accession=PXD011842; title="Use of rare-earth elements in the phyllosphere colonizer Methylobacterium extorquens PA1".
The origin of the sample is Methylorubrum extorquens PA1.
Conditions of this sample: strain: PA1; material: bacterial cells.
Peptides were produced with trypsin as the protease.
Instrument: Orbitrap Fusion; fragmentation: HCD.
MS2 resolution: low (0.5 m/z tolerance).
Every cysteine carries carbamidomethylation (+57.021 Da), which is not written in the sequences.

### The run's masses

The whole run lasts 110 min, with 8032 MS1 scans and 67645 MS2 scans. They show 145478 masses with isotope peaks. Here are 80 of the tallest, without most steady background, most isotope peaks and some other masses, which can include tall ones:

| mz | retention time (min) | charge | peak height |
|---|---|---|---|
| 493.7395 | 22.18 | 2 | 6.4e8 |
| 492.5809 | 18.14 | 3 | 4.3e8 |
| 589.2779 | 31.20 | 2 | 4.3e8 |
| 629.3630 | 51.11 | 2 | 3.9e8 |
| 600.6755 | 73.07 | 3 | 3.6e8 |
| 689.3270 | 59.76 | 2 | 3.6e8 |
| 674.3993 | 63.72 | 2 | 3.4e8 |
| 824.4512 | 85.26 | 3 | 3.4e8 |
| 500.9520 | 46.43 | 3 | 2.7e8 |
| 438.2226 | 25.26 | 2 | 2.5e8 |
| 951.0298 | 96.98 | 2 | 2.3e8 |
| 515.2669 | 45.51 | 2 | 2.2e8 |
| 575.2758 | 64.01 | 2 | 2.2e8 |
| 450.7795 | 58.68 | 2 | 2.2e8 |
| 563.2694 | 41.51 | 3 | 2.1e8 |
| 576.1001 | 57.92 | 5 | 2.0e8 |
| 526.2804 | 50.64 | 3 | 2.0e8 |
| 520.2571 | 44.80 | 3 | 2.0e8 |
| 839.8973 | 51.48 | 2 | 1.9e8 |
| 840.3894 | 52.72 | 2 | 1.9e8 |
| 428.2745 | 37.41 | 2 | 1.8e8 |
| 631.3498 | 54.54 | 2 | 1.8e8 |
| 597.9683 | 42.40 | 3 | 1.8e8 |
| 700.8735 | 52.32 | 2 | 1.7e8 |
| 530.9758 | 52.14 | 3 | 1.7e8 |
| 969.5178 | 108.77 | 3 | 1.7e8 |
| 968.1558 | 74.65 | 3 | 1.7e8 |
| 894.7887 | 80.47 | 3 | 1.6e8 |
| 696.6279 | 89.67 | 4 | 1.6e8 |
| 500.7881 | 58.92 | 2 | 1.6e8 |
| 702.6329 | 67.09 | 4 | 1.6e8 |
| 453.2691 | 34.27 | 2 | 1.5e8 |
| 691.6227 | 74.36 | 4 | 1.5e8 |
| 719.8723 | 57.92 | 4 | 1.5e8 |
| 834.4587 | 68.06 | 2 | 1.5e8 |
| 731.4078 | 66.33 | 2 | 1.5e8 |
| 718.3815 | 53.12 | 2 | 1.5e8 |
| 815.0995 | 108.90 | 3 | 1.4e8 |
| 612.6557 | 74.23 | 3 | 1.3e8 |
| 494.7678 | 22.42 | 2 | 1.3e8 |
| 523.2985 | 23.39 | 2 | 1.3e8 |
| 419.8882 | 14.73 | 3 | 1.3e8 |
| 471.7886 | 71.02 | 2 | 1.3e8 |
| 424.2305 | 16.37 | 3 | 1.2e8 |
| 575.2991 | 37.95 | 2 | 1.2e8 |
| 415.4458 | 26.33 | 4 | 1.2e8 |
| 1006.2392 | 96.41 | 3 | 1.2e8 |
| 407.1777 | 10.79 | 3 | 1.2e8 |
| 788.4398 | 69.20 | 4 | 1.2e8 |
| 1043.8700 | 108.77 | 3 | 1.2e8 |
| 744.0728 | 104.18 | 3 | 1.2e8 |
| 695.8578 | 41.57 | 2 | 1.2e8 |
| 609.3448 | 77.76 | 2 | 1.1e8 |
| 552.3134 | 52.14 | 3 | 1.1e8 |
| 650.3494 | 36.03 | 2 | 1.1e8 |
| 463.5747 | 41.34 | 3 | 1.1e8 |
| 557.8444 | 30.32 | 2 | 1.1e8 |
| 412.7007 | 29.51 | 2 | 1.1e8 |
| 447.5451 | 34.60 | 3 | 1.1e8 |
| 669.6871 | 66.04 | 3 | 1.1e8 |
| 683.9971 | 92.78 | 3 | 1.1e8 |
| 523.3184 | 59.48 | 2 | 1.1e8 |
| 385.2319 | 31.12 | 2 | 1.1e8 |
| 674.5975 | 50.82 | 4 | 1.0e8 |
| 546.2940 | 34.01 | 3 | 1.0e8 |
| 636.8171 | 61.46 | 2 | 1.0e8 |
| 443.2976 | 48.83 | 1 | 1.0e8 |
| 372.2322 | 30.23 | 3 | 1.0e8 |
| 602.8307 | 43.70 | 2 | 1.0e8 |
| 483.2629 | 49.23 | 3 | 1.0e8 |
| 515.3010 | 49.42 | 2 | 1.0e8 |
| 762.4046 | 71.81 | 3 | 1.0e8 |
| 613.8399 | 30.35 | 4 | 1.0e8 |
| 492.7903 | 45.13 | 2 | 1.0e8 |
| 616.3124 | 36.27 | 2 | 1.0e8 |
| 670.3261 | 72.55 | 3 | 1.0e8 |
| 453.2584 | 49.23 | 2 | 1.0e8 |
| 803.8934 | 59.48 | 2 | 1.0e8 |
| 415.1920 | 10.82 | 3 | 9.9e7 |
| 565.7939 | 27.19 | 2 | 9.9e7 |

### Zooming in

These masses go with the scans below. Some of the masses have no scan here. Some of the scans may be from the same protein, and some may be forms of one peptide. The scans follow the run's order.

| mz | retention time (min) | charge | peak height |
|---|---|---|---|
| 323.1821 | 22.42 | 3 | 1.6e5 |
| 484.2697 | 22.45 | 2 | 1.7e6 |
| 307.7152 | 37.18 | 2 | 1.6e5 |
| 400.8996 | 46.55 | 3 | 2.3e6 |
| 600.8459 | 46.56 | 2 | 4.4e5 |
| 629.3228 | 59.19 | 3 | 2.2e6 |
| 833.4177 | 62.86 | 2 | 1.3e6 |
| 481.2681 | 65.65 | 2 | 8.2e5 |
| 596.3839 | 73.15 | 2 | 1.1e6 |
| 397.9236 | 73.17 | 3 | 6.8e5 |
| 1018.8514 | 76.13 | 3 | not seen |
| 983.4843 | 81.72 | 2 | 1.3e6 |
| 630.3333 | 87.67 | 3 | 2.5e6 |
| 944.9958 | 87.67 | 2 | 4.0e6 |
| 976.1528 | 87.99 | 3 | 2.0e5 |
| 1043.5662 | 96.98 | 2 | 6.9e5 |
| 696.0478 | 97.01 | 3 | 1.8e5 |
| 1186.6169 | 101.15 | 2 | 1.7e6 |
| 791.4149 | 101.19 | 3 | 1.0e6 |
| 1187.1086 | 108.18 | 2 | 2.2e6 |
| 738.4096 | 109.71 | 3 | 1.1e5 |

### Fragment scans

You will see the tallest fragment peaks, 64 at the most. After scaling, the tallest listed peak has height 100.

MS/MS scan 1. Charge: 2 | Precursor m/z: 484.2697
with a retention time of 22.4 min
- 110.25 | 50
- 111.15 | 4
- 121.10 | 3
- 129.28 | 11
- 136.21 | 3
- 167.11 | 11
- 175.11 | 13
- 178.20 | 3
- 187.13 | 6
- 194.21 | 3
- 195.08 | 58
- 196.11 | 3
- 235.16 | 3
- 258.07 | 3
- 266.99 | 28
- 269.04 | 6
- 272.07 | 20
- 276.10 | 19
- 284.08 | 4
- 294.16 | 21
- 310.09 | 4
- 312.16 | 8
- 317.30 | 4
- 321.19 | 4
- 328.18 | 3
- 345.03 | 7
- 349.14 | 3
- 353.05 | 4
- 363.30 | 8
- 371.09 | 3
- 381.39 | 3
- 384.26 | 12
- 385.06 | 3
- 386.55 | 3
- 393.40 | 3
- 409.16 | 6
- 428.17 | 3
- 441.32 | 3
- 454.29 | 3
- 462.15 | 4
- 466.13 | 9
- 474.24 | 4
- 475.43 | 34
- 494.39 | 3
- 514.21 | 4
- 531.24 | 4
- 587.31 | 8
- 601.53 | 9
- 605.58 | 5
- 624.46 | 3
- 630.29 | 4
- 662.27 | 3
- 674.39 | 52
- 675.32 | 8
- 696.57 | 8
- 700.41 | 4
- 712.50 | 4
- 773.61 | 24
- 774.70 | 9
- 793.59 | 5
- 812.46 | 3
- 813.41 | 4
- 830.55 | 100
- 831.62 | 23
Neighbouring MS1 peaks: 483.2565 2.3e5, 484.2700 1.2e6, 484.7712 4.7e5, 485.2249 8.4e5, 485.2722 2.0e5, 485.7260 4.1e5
Peak annotations: 175.11 -> y1, 474.24 -> y4, 587.31 -> y5, 674.39 -> y6, 773.61 -> y7, 830.55 -> y8, 195.08 -> b2, 294.16 -> b3, 494.39 -> b5, 328.18 -> y3-NH3, 812.46 -> y8-H2O, 813.41 -> y8-NH3, 276.10 -> b3-H2O, 363.30 -> b4-H2O, 167.11 -> a2, 475.43 -> precursor-H2O(2+), 675.32 -> y6 iso1, 774.70 -> y7 iso1, 831.62 -> y8 iso1
Call: HGVSLEAVR
Assignment confidence: very strong
Protein: SHOCT domain-containing protein (TK0001_2605, A0A2N9APB2, Methylorubrum extorquens)

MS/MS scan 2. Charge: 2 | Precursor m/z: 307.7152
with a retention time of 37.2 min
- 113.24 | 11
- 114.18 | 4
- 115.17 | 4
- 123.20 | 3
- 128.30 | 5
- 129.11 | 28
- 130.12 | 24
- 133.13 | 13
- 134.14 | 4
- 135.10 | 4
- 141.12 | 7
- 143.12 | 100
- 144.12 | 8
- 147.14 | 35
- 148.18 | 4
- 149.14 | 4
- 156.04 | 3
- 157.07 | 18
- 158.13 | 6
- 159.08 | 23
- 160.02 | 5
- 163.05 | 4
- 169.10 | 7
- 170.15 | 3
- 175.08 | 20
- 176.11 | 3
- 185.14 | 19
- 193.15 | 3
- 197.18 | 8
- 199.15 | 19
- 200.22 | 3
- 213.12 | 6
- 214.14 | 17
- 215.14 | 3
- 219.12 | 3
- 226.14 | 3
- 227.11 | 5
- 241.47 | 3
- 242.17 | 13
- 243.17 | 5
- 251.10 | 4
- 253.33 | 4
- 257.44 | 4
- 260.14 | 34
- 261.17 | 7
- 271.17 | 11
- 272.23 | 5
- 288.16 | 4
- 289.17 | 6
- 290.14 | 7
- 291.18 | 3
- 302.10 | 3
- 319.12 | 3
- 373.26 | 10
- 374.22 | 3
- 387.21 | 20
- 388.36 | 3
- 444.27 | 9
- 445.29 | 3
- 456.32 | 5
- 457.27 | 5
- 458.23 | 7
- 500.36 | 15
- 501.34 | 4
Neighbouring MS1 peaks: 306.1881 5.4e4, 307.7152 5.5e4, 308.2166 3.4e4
Peak annotations: no ion series assigned
Call: no peptide assigned

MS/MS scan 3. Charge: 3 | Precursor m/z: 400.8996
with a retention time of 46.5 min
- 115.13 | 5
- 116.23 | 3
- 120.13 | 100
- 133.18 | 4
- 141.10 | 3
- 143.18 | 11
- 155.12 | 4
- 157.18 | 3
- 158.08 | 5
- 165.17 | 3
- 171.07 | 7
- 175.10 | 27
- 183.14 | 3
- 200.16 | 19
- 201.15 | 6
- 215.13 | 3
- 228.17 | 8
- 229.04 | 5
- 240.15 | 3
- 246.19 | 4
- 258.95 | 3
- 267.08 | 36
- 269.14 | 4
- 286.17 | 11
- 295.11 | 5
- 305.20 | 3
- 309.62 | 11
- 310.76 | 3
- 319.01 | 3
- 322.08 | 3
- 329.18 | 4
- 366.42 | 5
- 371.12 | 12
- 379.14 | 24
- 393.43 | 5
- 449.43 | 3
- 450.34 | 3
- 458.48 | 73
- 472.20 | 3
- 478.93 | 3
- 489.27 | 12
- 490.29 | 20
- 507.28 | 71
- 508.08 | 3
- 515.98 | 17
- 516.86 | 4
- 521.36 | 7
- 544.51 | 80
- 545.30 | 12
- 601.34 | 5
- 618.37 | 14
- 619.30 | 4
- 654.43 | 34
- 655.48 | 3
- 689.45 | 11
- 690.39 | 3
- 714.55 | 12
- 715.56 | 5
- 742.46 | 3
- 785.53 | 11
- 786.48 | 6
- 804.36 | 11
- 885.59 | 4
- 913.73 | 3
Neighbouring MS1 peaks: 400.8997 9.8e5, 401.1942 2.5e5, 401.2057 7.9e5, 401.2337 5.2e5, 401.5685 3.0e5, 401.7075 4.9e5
Peak annotations: 175.10 -> y1, 371.12 -> y3, 366.42 -> y6(2+), 458.48 -> y8(2+), 515.98 -> y9(2+), 544.51 -> y10(2+), 171.07 -> b2, 286.17 -> b3, 200.16 -> b4(2+), 158.08 -> y1-NH3, 143.18 -> a2, 120.13 -> imm(F)
Call: IGDLAGFRPVR
Assignment confidence: very strong
Protein: Uncharacterized protein (KEC54_11315, A0A2N9ATB1, Methylorubrum extorquens)

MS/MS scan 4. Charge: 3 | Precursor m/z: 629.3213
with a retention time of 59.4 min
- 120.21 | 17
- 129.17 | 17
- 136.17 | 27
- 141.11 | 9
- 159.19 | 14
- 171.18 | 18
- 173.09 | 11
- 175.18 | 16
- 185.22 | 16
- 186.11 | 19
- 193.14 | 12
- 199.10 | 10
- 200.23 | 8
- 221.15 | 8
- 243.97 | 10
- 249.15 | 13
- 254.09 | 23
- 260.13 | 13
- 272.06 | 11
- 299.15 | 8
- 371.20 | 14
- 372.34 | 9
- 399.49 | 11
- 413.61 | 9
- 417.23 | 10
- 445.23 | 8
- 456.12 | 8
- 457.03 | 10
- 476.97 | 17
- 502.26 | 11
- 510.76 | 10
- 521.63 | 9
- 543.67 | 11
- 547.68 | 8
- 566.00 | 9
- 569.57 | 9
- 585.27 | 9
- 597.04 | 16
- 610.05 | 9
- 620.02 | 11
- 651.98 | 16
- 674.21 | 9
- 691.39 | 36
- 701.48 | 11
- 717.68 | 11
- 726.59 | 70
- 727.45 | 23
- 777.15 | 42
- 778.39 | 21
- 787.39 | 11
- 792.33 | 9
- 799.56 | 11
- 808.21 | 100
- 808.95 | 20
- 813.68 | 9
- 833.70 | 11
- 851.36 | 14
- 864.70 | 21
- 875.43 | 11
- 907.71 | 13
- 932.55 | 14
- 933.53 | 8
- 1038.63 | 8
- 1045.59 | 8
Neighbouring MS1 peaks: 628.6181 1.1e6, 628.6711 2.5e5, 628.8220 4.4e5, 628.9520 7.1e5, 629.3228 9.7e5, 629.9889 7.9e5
Peak annotations: 175.18 -> y1, 726.59 -> y12(2+), 808.21 -> y13(2+), 864.70 -> y14(2+), 159.19 -> b2, 272.06 -> b3, 792.33 -> b14(2+), 141.11 -> b2-H2O, 417.23 -> y3 or b4-H2O, 120.21 -> imm(F), 136.17 -> imm(Y)
Call: ASLYANQTMKDFVIER
Assignment confidence: very strong
Protein: Uncharacterized protein (KEC54_11315, A0A2N9ATB1, Methylorubrum extorquens)

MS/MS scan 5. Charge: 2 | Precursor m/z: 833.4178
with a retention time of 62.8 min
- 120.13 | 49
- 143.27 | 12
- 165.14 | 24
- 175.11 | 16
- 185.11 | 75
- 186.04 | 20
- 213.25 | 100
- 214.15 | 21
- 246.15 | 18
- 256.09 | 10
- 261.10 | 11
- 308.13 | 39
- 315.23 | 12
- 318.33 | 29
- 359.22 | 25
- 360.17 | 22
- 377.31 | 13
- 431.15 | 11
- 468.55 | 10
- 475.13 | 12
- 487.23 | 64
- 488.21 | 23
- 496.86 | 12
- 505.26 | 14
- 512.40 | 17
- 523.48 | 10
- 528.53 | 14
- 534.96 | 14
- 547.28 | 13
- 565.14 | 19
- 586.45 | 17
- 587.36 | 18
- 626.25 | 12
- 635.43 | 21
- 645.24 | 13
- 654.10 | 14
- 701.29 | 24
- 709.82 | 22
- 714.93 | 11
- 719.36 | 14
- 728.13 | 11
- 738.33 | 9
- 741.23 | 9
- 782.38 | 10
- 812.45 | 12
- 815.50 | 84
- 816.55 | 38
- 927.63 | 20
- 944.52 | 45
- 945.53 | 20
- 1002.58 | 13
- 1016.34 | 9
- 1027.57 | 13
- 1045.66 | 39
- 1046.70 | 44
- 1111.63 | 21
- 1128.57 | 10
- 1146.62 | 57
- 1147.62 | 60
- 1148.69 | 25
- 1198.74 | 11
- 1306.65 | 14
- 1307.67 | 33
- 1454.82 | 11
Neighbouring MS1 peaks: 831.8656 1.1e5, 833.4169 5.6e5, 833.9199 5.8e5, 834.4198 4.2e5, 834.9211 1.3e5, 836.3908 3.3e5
Peak annotations: 175.11 -> y1, 246.15 -> y2, 359.22 -> y3, 487.23 -> y5, 586.45 -> y6, 701.29 -> y7, 815.50 -> y8, 944.52 -> y9, 1045.66 -> y10, 523.48 -> y10(2+), 1146.62 -> y11, 1306.65 -> y12, 654.10 -> y12(2+), 213.25 -> b2, 1307.67 -> b12, 1027.57 -> y10-H2O, 1128.57 -> y11-H2O, 185.11 -> a2, 120.13 -> imm(F), 488.21 -> y5 iso1, 816.55 -> y8 iso1, 945.53 -> y9 iso1
Call: VLFCTTENDVGAIAR
Assignment confidence: very strong
Protein: Chemotaxis response regulator receiver (cheY, A0A1P8QWJ3, Methylorubrum extorquens)

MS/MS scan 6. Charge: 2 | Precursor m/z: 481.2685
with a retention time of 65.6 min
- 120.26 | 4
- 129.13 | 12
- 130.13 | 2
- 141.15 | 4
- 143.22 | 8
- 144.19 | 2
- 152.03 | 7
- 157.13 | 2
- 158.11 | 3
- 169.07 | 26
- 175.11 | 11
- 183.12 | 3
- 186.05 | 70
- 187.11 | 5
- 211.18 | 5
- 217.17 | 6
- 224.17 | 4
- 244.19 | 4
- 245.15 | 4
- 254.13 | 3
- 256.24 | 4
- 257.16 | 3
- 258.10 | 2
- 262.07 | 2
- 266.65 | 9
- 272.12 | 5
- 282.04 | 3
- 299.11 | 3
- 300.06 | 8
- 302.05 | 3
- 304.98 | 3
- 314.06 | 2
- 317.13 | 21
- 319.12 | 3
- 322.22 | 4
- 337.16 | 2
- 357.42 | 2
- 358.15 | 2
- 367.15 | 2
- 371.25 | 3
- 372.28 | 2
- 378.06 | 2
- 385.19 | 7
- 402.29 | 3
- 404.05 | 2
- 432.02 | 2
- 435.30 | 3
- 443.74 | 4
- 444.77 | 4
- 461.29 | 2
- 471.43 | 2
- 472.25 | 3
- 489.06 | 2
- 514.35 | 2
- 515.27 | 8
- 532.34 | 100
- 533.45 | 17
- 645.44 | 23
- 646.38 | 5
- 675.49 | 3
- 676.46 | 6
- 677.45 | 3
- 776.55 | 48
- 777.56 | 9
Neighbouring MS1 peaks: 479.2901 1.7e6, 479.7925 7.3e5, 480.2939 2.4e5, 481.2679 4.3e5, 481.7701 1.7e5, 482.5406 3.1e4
Peak annotations: 175.11 -> y1, 322.22 -> y2, 435.30 -> y3, 532.34 -> y4, 266.65 -> y4(2+), 645.44 -> y5, 776.55 -> y6, 186.05 -> b2, 317.13 -> b3, 157.13 -> y1-H2O, 515.27 -> y4-NH3, 169.07 -> b2-NH3, 299.11 -> b3-H2O, 300.06 -> b3-NH3, 533.45 -> y4 iso1, 646.38 -> y5 iso1, 777.56 -> y6 iso1
Call: GQMLPLFR
Assignment confidence: very strong
Protein: Uncharacterized protein (KEC54_11315, A0A2N9ATB1, Methylorubrum extorquens)

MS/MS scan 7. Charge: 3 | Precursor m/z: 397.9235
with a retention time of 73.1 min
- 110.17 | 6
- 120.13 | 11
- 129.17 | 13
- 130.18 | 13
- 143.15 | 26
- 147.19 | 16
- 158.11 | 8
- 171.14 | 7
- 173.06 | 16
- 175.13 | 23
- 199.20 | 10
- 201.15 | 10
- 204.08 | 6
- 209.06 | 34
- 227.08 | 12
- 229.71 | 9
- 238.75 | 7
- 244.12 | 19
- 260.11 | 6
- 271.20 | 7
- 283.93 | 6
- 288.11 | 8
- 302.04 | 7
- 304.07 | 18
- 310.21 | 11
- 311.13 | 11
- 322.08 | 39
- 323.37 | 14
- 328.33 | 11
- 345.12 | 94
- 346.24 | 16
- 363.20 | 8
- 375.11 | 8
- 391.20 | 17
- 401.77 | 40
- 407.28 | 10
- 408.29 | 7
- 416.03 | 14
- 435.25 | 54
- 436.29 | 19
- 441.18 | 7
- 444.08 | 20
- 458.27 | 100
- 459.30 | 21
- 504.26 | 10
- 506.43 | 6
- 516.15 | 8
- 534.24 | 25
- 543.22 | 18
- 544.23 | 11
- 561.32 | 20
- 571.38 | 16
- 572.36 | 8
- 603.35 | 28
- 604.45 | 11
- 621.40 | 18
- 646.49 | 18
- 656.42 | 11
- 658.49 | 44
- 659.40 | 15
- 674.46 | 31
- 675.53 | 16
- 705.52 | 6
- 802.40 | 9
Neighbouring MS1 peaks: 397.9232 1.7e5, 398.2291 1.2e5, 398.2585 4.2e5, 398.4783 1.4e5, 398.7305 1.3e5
Peak annotations: 175.13 -> y1, 288.11 -> y2, 345.12 -> y3, 173.06 -> y3(2+), 458.27 -> y4, 229.71 -> y4(2+), 571.38 -> y5, 658.49 -> y6, 209.06 -> b2, 322.08 -> b3, 435.25 -> b4, 534.24 -> b5, 621.40 -> b6, 158.11 -> y1-NH3, 271.20 -> y2-NH3, 441.18 -> y4-NH3, 603.35 -> b6-H2O, 407.28 -> a4, 436.29 -> b4 iso1, 459.30 -> y4 iso1, 572.36 -> y5 iso1, 604.45 -> b6-H2O iso1, 659.40 -> y6 iso1
Call: HALLVSLLGIR
Assignment confidence: very strong
Protein: Sulfate adenylyltransferase subunit 1 (cysN, A9W4X1, Methylorubrum extorquens)

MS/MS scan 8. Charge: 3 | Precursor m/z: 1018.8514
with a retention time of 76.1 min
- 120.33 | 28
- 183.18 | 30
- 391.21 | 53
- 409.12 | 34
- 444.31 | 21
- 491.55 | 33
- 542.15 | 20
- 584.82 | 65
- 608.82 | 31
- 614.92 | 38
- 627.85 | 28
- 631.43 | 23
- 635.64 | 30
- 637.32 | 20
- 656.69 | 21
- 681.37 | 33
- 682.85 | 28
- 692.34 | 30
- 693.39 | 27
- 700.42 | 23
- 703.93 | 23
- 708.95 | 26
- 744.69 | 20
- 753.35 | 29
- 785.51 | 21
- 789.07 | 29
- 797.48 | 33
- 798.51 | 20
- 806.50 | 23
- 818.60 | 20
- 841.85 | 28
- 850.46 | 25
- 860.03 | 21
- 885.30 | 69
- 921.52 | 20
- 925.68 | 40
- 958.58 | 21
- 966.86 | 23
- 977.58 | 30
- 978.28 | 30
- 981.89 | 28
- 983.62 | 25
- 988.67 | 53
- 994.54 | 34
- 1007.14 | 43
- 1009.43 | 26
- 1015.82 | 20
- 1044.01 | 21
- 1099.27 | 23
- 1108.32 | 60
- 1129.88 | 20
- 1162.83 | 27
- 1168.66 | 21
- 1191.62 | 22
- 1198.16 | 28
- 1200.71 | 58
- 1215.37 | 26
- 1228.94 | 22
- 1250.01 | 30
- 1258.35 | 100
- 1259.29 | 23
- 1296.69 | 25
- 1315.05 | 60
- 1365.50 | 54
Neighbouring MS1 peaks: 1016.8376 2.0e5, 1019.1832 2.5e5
Peak annotations: 542.15 -> y5, 700.42 -> y7, 885.30 -> y9, 1168.66 -> y12, 584.82 -> y12(2+), 635.64 -> y13(2+), 1044.01 -> y21(2+), 1108.32 -> y22(2+), 1200.71 -> y25(2+), 1258.35 -> y26(2+), 1315.05 -> y27(2+), 1365.50 -> y28(2+), 1099.27 -> y22-H2O(2+), 1191.62 -> y25-H2O(2+), 409.12 -> b4-H2O, 637.32 -> b6-H2O, 1296.69 -> b27-H2O(2+), 983.62 -> b20-H2O(2+) or y10-NH3, 120.33 -> imm(F)
Call: EPVTLDGGAEGVLFTGELTPADGQGTPAARK
Assignment confidence: strong
Protein: Uncharacterized protein (KEC54_11315, A0A2N9ATB1, Methylorubrum extorquens)

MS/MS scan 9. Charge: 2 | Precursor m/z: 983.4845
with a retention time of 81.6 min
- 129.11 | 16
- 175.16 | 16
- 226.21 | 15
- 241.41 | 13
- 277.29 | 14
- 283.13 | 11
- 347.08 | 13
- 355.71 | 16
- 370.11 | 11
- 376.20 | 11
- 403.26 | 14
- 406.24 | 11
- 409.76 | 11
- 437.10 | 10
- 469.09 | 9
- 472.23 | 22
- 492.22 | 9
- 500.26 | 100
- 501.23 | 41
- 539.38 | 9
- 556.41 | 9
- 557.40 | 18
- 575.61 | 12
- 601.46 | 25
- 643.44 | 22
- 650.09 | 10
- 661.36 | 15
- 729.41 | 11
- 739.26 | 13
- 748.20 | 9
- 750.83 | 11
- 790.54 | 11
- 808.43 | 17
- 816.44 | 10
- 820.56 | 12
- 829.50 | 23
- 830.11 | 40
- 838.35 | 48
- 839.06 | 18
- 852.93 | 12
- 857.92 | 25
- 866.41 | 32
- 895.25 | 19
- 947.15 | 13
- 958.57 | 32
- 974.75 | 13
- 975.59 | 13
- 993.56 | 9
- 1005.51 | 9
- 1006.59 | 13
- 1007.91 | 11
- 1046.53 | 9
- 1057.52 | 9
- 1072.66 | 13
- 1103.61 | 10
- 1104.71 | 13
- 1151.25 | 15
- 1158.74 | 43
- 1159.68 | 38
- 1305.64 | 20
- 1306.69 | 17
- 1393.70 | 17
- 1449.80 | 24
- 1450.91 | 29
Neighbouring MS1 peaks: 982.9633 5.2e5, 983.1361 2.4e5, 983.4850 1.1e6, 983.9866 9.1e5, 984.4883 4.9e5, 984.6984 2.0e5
Peak annotations: 175.16 -> y1, 403.26 -> y3, 500.26 -> y4, 601.46 -> y5, 829.50 -> y7, 958.57 -> y8, 1158.74 -> y10, 1305.64 -> y11, 1449.80 -> y13, 838.35 -> y15(2+), 866.41 -> y16(2+), 661.36 -> b7, 808.43 -> b8, 895.25 -> b9, 556.41 -> b6-H2O, 557.40 -> b6-NH3, 643.44 -> b7-H2O, 790.54 -> b8-H2O, 974.75 -> precursor-H2O(2+), 501.23 -> y4 iso1, 1159.68 -> y10 iso1, 1306.69 -> y11 iso1
Call: FSGPQGSFSLEDLTPVER
Assignment confidence: very strong
Protein: SHOCT domain-containing protein (TK0001_2605, A0A2N9APB2, Methylorubrum extorquens)

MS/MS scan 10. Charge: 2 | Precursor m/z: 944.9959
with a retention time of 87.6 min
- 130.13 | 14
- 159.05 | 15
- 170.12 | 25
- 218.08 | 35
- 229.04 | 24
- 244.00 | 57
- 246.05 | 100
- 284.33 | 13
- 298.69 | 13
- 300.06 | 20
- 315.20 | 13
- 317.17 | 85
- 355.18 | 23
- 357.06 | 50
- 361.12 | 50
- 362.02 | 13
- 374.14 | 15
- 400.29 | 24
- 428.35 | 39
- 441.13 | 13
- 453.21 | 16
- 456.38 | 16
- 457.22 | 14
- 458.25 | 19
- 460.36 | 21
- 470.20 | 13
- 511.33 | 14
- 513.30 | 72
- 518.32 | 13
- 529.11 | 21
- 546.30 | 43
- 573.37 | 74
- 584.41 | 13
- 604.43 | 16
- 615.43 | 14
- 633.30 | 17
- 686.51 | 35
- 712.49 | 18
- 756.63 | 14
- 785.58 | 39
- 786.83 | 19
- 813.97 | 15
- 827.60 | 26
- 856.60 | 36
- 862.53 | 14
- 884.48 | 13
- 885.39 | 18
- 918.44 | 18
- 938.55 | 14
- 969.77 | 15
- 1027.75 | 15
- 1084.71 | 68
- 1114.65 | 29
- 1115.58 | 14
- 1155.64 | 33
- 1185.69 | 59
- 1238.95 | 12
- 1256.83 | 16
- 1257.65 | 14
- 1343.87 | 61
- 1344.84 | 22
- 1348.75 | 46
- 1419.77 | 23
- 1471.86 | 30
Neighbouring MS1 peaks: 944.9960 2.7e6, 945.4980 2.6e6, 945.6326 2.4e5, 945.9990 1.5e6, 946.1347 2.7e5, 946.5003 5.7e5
Peak annotations: 361.12 -> y3, 460.36 -> y4, 573.37 -> y5, 686.51 -> y6, 785.58 -> y7, 856.60 -> y8, 969.77 -> y9, 1084.71 -> y10, 1155.64 -> y11, 1256.83 -> y12, 1343.87 -> y13, 1471.86 -> y15, 246.05 -> b2, 317.17 -> b3, 546.30 -> b6, 633.30 -> b7, 229.04 -> b2-NH3, 300.06 -> b3-NH3, 400.29 -> b4-H2O, 458.25 -> b5-NH3, 615.43 -> b7-H2O, 1185.69 -> b13-H2O, 218.08 -> a2, 518.32 -> a6, 362.02 -> y3 iso1, 1257.65 -> y12 iso1, 1344.84 -> y13 iso1
Call: NMATGASTADLAVILVDAR
Assignment confidence: very strong
Protein: Sulfate adenylyltransferase subunit 1 (cysN, A9W4X1, Methylorubrum extorquens)

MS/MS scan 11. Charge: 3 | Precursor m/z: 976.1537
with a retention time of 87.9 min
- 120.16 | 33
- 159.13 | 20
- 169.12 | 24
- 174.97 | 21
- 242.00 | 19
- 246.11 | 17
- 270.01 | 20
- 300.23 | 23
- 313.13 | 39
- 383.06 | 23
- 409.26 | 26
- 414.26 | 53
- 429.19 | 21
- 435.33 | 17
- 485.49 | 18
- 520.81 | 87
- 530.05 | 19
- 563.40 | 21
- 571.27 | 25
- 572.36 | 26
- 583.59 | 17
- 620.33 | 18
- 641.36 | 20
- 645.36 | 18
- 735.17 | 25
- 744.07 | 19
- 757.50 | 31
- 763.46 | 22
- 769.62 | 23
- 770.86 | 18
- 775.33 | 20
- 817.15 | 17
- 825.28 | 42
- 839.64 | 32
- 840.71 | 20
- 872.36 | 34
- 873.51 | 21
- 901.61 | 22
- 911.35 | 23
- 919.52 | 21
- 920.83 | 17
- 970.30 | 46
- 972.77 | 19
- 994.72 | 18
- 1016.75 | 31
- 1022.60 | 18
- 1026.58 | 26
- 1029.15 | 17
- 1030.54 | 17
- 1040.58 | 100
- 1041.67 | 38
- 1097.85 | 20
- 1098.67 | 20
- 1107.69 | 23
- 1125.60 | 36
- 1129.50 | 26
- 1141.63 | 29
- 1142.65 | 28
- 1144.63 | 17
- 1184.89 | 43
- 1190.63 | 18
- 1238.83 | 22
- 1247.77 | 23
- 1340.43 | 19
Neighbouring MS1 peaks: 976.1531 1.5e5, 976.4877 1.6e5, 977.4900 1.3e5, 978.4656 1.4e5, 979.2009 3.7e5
Compared with scan 8, the neutral mass is about 128.09 Da lighter. Moved by the same mass, divided by the ion's charge: that scan's y5 to 414.26 (y4 here), y7 to 572.36 (y6 here), y9 to 757.50 (y8 here), y12 to 1040.58 (y11 here), y12(2+) to 520.81 (y11(2+) here).
Peak annotations: 246.11 -> y2, 159.13 -> y3(2+), 414.26 -> y4, 572.36 -> y6, 757.50 -> y8, 872.36 -> y9, 1040.58 -> y11, 520.81 -> y11(2+), 1141.63 -> y12, 901.61 -> y18(2+), 485.49 -> b10(2+), 1026.58 -> b11, 1125.60 -> b12, 1238.83 -> b13, 744.07 -> b15(2+), 300.23 -> y3-NH3, 1022.60 -> y11-H2O, 409.26 -> b4-H2O, 735.17 -> b15-H2O(2+), 970.30 -> precursor-H2O(3+), 120.16 -> imm(F), 873.51 -> y9 iso1, 1041.67 -> y11 iso1
Call: EPVTLDGGAEGVLFTGELTPADGQGTPAAR
Assignment confidence: very strong
Protein: Uncharacterized protein (KEC54_11315, A0A2N9ATB1, Methylorubrum extorquens)

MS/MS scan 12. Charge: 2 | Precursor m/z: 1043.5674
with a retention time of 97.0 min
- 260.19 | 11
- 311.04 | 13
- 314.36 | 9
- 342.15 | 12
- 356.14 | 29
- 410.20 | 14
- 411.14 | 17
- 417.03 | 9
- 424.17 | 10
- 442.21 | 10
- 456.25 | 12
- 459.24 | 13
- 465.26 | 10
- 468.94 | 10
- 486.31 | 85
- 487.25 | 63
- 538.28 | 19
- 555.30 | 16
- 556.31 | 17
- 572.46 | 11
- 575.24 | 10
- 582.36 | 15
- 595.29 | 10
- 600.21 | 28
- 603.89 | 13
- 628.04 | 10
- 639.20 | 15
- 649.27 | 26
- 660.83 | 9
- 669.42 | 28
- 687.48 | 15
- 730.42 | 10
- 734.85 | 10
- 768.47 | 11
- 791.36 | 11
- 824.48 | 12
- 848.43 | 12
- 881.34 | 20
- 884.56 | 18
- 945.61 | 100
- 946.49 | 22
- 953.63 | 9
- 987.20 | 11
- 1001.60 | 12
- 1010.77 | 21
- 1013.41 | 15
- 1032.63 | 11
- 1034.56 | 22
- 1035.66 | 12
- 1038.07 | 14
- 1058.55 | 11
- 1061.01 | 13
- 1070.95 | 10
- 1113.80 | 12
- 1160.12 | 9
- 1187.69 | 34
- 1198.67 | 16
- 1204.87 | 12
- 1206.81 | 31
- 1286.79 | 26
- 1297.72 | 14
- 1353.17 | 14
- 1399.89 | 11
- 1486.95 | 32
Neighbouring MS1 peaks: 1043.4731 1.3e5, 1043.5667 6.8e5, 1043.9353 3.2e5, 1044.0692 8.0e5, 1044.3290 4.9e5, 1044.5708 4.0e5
Peak annotations: 260.19 -> y2, 486.31 -> y4, 649.27 -> y5, 848.43 -> y8, 945.61 -> y9, 1058.55 -> y10, 1187.69 -> y11, 1286.79 -> y12, 1399.89 -> y13, 1486.95 -> y14, 987.20 -> y20(2+), 356.14 -> b5, 600.21 -> b7, 687.48 -> b8, 582.36 -> b7-H2O, 669.42 -> b8-H2O, 459.24 -> a6, 572.46 -> a7, 1034.56 -> precursor-H2O(2+), 946.49 -> y9 iso1
Call: LGGGAMLSIVELPAGAYPELK
Assignment confidence: very strong
Protein: Uncharacterized protein (KEC54_11315, A0A2N9ATB1, Methylorubrum extorquens)

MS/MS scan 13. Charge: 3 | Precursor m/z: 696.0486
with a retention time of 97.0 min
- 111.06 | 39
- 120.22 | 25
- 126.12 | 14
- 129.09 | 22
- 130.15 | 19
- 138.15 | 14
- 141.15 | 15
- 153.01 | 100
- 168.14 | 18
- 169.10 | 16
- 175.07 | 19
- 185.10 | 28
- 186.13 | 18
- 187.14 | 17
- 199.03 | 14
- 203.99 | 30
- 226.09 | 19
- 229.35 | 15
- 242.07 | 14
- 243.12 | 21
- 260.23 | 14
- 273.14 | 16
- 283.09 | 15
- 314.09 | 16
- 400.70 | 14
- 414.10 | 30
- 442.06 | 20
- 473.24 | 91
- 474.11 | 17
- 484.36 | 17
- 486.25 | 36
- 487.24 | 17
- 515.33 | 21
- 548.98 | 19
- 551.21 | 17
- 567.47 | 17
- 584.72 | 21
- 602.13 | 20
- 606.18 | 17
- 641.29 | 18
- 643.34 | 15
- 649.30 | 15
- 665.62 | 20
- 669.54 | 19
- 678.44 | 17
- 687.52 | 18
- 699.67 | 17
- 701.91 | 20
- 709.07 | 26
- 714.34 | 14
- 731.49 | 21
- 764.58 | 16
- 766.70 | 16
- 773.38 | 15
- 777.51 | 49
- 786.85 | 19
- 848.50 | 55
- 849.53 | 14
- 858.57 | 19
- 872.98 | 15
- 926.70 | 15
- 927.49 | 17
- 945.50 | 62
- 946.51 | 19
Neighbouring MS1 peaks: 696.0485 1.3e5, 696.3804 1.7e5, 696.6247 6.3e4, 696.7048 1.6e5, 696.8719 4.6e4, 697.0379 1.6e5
The same neutral mass as scan 12, in a different charge state and at about the same time. Recurring here: that scan's b8, y2, y4, y5, y8 and y9.
Peak annotations: 260.23 -> y2, 486.25 -> y4, 649.30 -> y5, 777.51 -> y7, 848.50 -> y8, 945.50 -> y9, 473.24 -> y9(2+), 687.52 -> b8, 129.09 -> y1-H2O, 927.49 -> y9-H2O, 153.01 -> b2-H2O, 946.51 -> y9 iso1
Call: LGGGAMLSIVELPAGAYPELK
Assignment confidence: strong
Protein: Uncharacterized protein (KEC54_11315, A0A2N9ATB1, Methylorubrum extorquens)

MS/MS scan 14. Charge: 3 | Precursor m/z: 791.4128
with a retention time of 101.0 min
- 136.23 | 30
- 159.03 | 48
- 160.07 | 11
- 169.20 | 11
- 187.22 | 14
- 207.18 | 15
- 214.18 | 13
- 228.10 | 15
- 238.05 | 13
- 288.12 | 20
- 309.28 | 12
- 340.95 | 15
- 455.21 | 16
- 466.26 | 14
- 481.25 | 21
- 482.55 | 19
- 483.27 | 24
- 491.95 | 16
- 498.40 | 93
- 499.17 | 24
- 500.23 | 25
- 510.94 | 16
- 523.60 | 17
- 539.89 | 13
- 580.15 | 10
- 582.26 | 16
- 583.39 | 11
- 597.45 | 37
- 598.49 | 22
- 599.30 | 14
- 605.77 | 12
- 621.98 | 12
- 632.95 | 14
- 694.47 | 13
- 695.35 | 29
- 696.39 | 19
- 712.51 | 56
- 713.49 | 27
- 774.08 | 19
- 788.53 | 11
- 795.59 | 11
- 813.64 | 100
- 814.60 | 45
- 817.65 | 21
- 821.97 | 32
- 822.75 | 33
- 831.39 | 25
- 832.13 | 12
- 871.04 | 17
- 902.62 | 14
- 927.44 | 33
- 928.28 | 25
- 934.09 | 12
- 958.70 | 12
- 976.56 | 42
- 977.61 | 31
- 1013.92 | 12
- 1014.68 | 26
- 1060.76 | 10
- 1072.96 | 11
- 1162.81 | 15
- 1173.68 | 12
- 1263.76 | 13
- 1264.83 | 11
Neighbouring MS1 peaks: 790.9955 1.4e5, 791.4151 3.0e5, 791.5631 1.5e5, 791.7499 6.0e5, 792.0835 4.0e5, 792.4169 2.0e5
Peak annotations: 288.12 -> y2, 498.40 -> y4, 597.45 -> y5, 712.51 -> y6, 813.64 -> y7, 976.56 -> y8, 1162.81 -> y9, 1263.76 -> y10, 500.23 -> b5, 605.77 -> b13(2+), 483.27 -> b5-NH3, 582.26 -> b6-NH3, 695.35 -> b7-NH3, 510.94 -> b11-H2O(2+), 821.97 -> b16-H2O(2+) or y15-H2O(2+), 831.39 -> y15(2+) or b16(2+), 136.23 -> imm(Y), 159.03 -> imm(W), 713.49 -> y6 iso1, 814.60 -> y7 iso1, 977.61 -> y8 iso1, 1264.83 -> y10 iso1
Call: NGDNVVLPGTAATWYTDVPLLR
Assignment confidence: strong
Protein: Sulfate adenylyltransferase subunit 1 (cysN, A9W4X1, Methylorubrum extorquens)

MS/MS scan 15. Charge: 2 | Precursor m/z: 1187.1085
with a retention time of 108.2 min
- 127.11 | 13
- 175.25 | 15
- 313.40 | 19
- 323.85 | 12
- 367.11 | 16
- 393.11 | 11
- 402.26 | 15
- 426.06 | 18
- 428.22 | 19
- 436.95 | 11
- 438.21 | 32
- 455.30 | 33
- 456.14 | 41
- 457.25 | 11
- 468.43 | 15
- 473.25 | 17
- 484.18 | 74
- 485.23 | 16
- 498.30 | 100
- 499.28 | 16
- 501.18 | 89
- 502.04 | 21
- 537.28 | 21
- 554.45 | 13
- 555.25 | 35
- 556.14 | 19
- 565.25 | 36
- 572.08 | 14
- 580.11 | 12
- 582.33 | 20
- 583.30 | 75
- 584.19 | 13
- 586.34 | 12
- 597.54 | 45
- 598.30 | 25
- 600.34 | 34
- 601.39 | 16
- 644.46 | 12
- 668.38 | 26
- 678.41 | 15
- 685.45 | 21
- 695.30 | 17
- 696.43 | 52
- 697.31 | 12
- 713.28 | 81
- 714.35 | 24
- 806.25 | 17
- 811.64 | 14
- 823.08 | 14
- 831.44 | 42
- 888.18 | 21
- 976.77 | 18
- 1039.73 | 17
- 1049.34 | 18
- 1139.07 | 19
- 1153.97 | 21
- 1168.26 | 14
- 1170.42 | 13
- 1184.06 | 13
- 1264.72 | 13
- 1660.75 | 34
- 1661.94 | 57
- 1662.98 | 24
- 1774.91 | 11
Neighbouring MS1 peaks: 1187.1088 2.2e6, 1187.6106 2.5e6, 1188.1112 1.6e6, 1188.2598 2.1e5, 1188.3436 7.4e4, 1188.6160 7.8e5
Relative to scan 14, the neutral mass is about 0.99 Da heavier. Recurring here: scan 14's y4, y5 and y8.
Peak annotations: 175.25 -> y1, 498.30 -> y4, 597.54 -> y5, 976.77 -> y8, 1660.75 -> y15, 402.26 -> b4, 501.18 -> b5, 600.34 -> b6, 713.28 -> b7, 1039.73 -> b11, 1661.94 -> b16, 484.18 -> b5-NH3, 582.33 -> b6-H2O, 583.30 -> b6-NH3, 696.43 -> b7-NH3, 473.25 -> a5, 685.45 -> a7, 695.30 -> b7-H2O or y6-NH3, 485.23 -> b5-NH3 iso1, 499.28 -> y4 iso1, 502.04 -> b5 iso1, 584.19 -> b6-NH3 iso1, 601.39 -> b6 iso1, 697.31 -> b7-NH3 iso1, 714.35 -> b7 iso1, 1662.98 -> b16 iso1
Call: N(+0.98)GDNVVLPGTAATWYTDVPLLR
Assignment confidence: moderate
Other candidates: NGDN(+0.98)VVLPGTAATWYTDVPLLR - very weak
Protein: Sulfate adenylyltransferase subunit 1 (cysN, A9W4X1, Methylorubrum extorquens)

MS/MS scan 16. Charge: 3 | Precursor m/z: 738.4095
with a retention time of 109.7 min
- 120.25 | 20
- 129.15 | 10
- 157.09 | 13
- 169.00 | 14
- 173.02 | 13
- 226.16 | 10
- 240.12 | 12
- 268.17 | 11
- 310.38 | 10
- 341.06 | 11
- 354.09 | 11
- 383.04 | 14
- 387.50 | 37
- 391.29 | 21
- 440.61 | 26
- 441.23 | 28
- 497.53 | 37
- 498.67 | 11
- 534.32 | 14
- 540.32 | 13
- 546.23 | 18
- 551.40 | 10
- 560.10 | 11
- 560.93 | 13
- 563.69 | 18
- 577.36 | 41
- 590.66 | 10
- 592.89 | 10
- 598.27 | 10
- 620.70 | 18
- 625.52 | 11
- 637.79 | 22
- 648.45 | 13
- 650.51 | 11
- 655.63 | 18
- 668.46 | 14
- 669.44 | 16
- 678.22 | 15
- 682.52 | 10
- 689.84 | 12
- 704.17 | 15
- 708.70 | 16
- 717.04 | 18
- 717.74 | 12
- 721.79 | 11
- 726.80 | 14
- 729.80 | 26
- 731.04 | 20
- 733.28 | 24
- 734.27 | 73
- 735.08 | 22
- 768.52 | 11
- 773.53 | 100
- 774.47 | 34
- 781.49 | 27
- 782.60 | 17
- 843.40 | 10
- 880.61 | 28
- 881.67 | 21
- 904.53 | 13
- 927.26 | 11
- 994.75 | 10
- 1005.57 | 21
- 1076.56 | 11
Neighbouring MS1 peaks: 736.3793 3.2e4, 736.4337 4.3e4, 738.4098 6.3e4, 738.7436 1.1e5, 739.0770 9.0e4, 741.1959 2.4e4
Peak annotations: 391.29 -> y3, 577.36 -> y5, 773.53 -> y7, 387.50 -> y7(2+), 904.53 -> y8, 1005.57 -> y9, 1076.56 -> y10, 717.04 -> y14(2+), 310.38 -> b3, 682.52 -> b6, 781.49 -> b7, 880.61 -> b8, 497.53 -> b9(2+), 655.63 -> b13(2+), 129.15 -> y1-H2O, 774.47 -> y7 iso1, 782.60 -> b7 iso1
Call: IPVLMQVVLGSATMPVADLMK
Assignment confidence: very strong
Protein: Flagellar motor switch protein FliN (fliN, A0A1S1P205, Methylorubrum extorquens)

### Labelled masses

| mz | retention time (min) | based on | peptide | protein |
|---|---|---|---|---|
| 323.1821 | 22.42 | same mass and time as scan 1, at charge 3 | HGVSLEAVR | SHOCT domain-containing protein (A0A2N9APB2) |
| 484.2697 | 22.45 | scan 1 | HGVSLEAVR | SHOCT domain-containing protein (A0A2N9APB2) |
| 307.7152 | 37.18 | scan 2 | unassigned | - |
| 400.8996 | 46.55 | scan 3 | IGDLAGFRPVR | Uncharacterized protein (A0A2N9ATB1) |
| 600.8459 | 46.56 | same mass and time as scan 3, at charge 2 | IGDLAGFRPVR | Uncharacterized protein (A0A2N9ATB1) |
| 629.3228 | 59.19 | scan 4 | ASLYANQTMKDFVIER | Uncharacterized protein (A0A2N9ATB1) |
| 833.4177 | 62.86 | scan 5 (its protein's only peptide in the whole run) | VLFCTTENDVGAIAR | cheY (rests on one peptide) |
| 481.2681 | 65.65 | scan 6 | GQMLPLFR | Uncharacterized protein (A0A2N9ATB1) |
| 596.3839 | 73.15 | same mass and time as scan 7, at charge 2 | HALLVSLLGIR | cysN |
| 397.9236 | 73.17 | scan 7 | HALLVSLLGIR | cysN |
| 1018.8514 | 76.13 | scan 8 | EPVTLDGGAEGVLFTGELTPADGQGTPAARK | Uncharacterized protein (A0A2N9ATB1) |
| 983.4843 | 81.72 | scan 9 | FSGPQGSFSLEDLTPVER | SHOCT domain-containing protein (A0A2N9APB2) |
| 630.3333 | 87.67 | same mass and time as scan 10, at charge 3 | NMATGASTADLAVILVDAR | cysN |
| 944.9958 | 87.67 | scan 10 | NMATGASTADLAVILVDAR | cysN |
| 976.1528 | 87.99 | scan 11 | EPVTLDGGAEGVLFTGELTPADGQGTPAAR | Uncharacterized protein (A0A2N9ATB1) |
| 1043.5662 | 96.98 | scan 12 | LGGGAMLSIVELPAGAYPELK | Uncharacterized protein (A0A2N9ATB1) |
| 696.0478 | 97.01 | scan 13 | LGGGAMLSIVELPAGAYPELK | Uncharacterized protein (A0A2N9ATB1) |
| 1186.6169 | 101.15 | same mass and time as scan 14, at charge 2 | NGDNVVLPGTAATWYTDVPLLR | cysN |
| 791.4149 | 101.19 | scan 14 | NGDNVVLPGTAATWYTDVPLLR | cysN |
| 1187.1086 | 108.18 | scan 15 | N(+0.98)GDNVVLPGTAATWYTDVPLLR (site uncertain) | cysN |
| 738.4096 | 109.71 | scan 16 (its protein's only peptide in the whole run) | IPVLMQVVLGSATMPVADLMK | fliN (rests on one peptide) |

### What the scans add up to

- Scans 1 and 9: 2 peptides of SHOCT domain-containing protein (TK0001_2605, A0A2N9APB2, Methylorubrum extorquens). These scans cover residues 19-27 and 160-177 of its 266 residues.
- Scans 3, 4, 6, 8, 11, 12 and 13: 6 peptides of Uncharacterized protein (KEC54_11315, A0A2N9ATB1, Methylorubrum extorquens). These scans cover residues 64-84, 103-133, 187-197, 243-258 and 311-318 of its 327 residues.
- Scans 7, 10, 14 and 15: 3 peptides of Sulfate adenylyltransferase subunit 1 (cysN, A9W4X1, Methylorubrum extorquens). These scans cover residues 120-138, 148-158 and 205-226 of its 469 residues.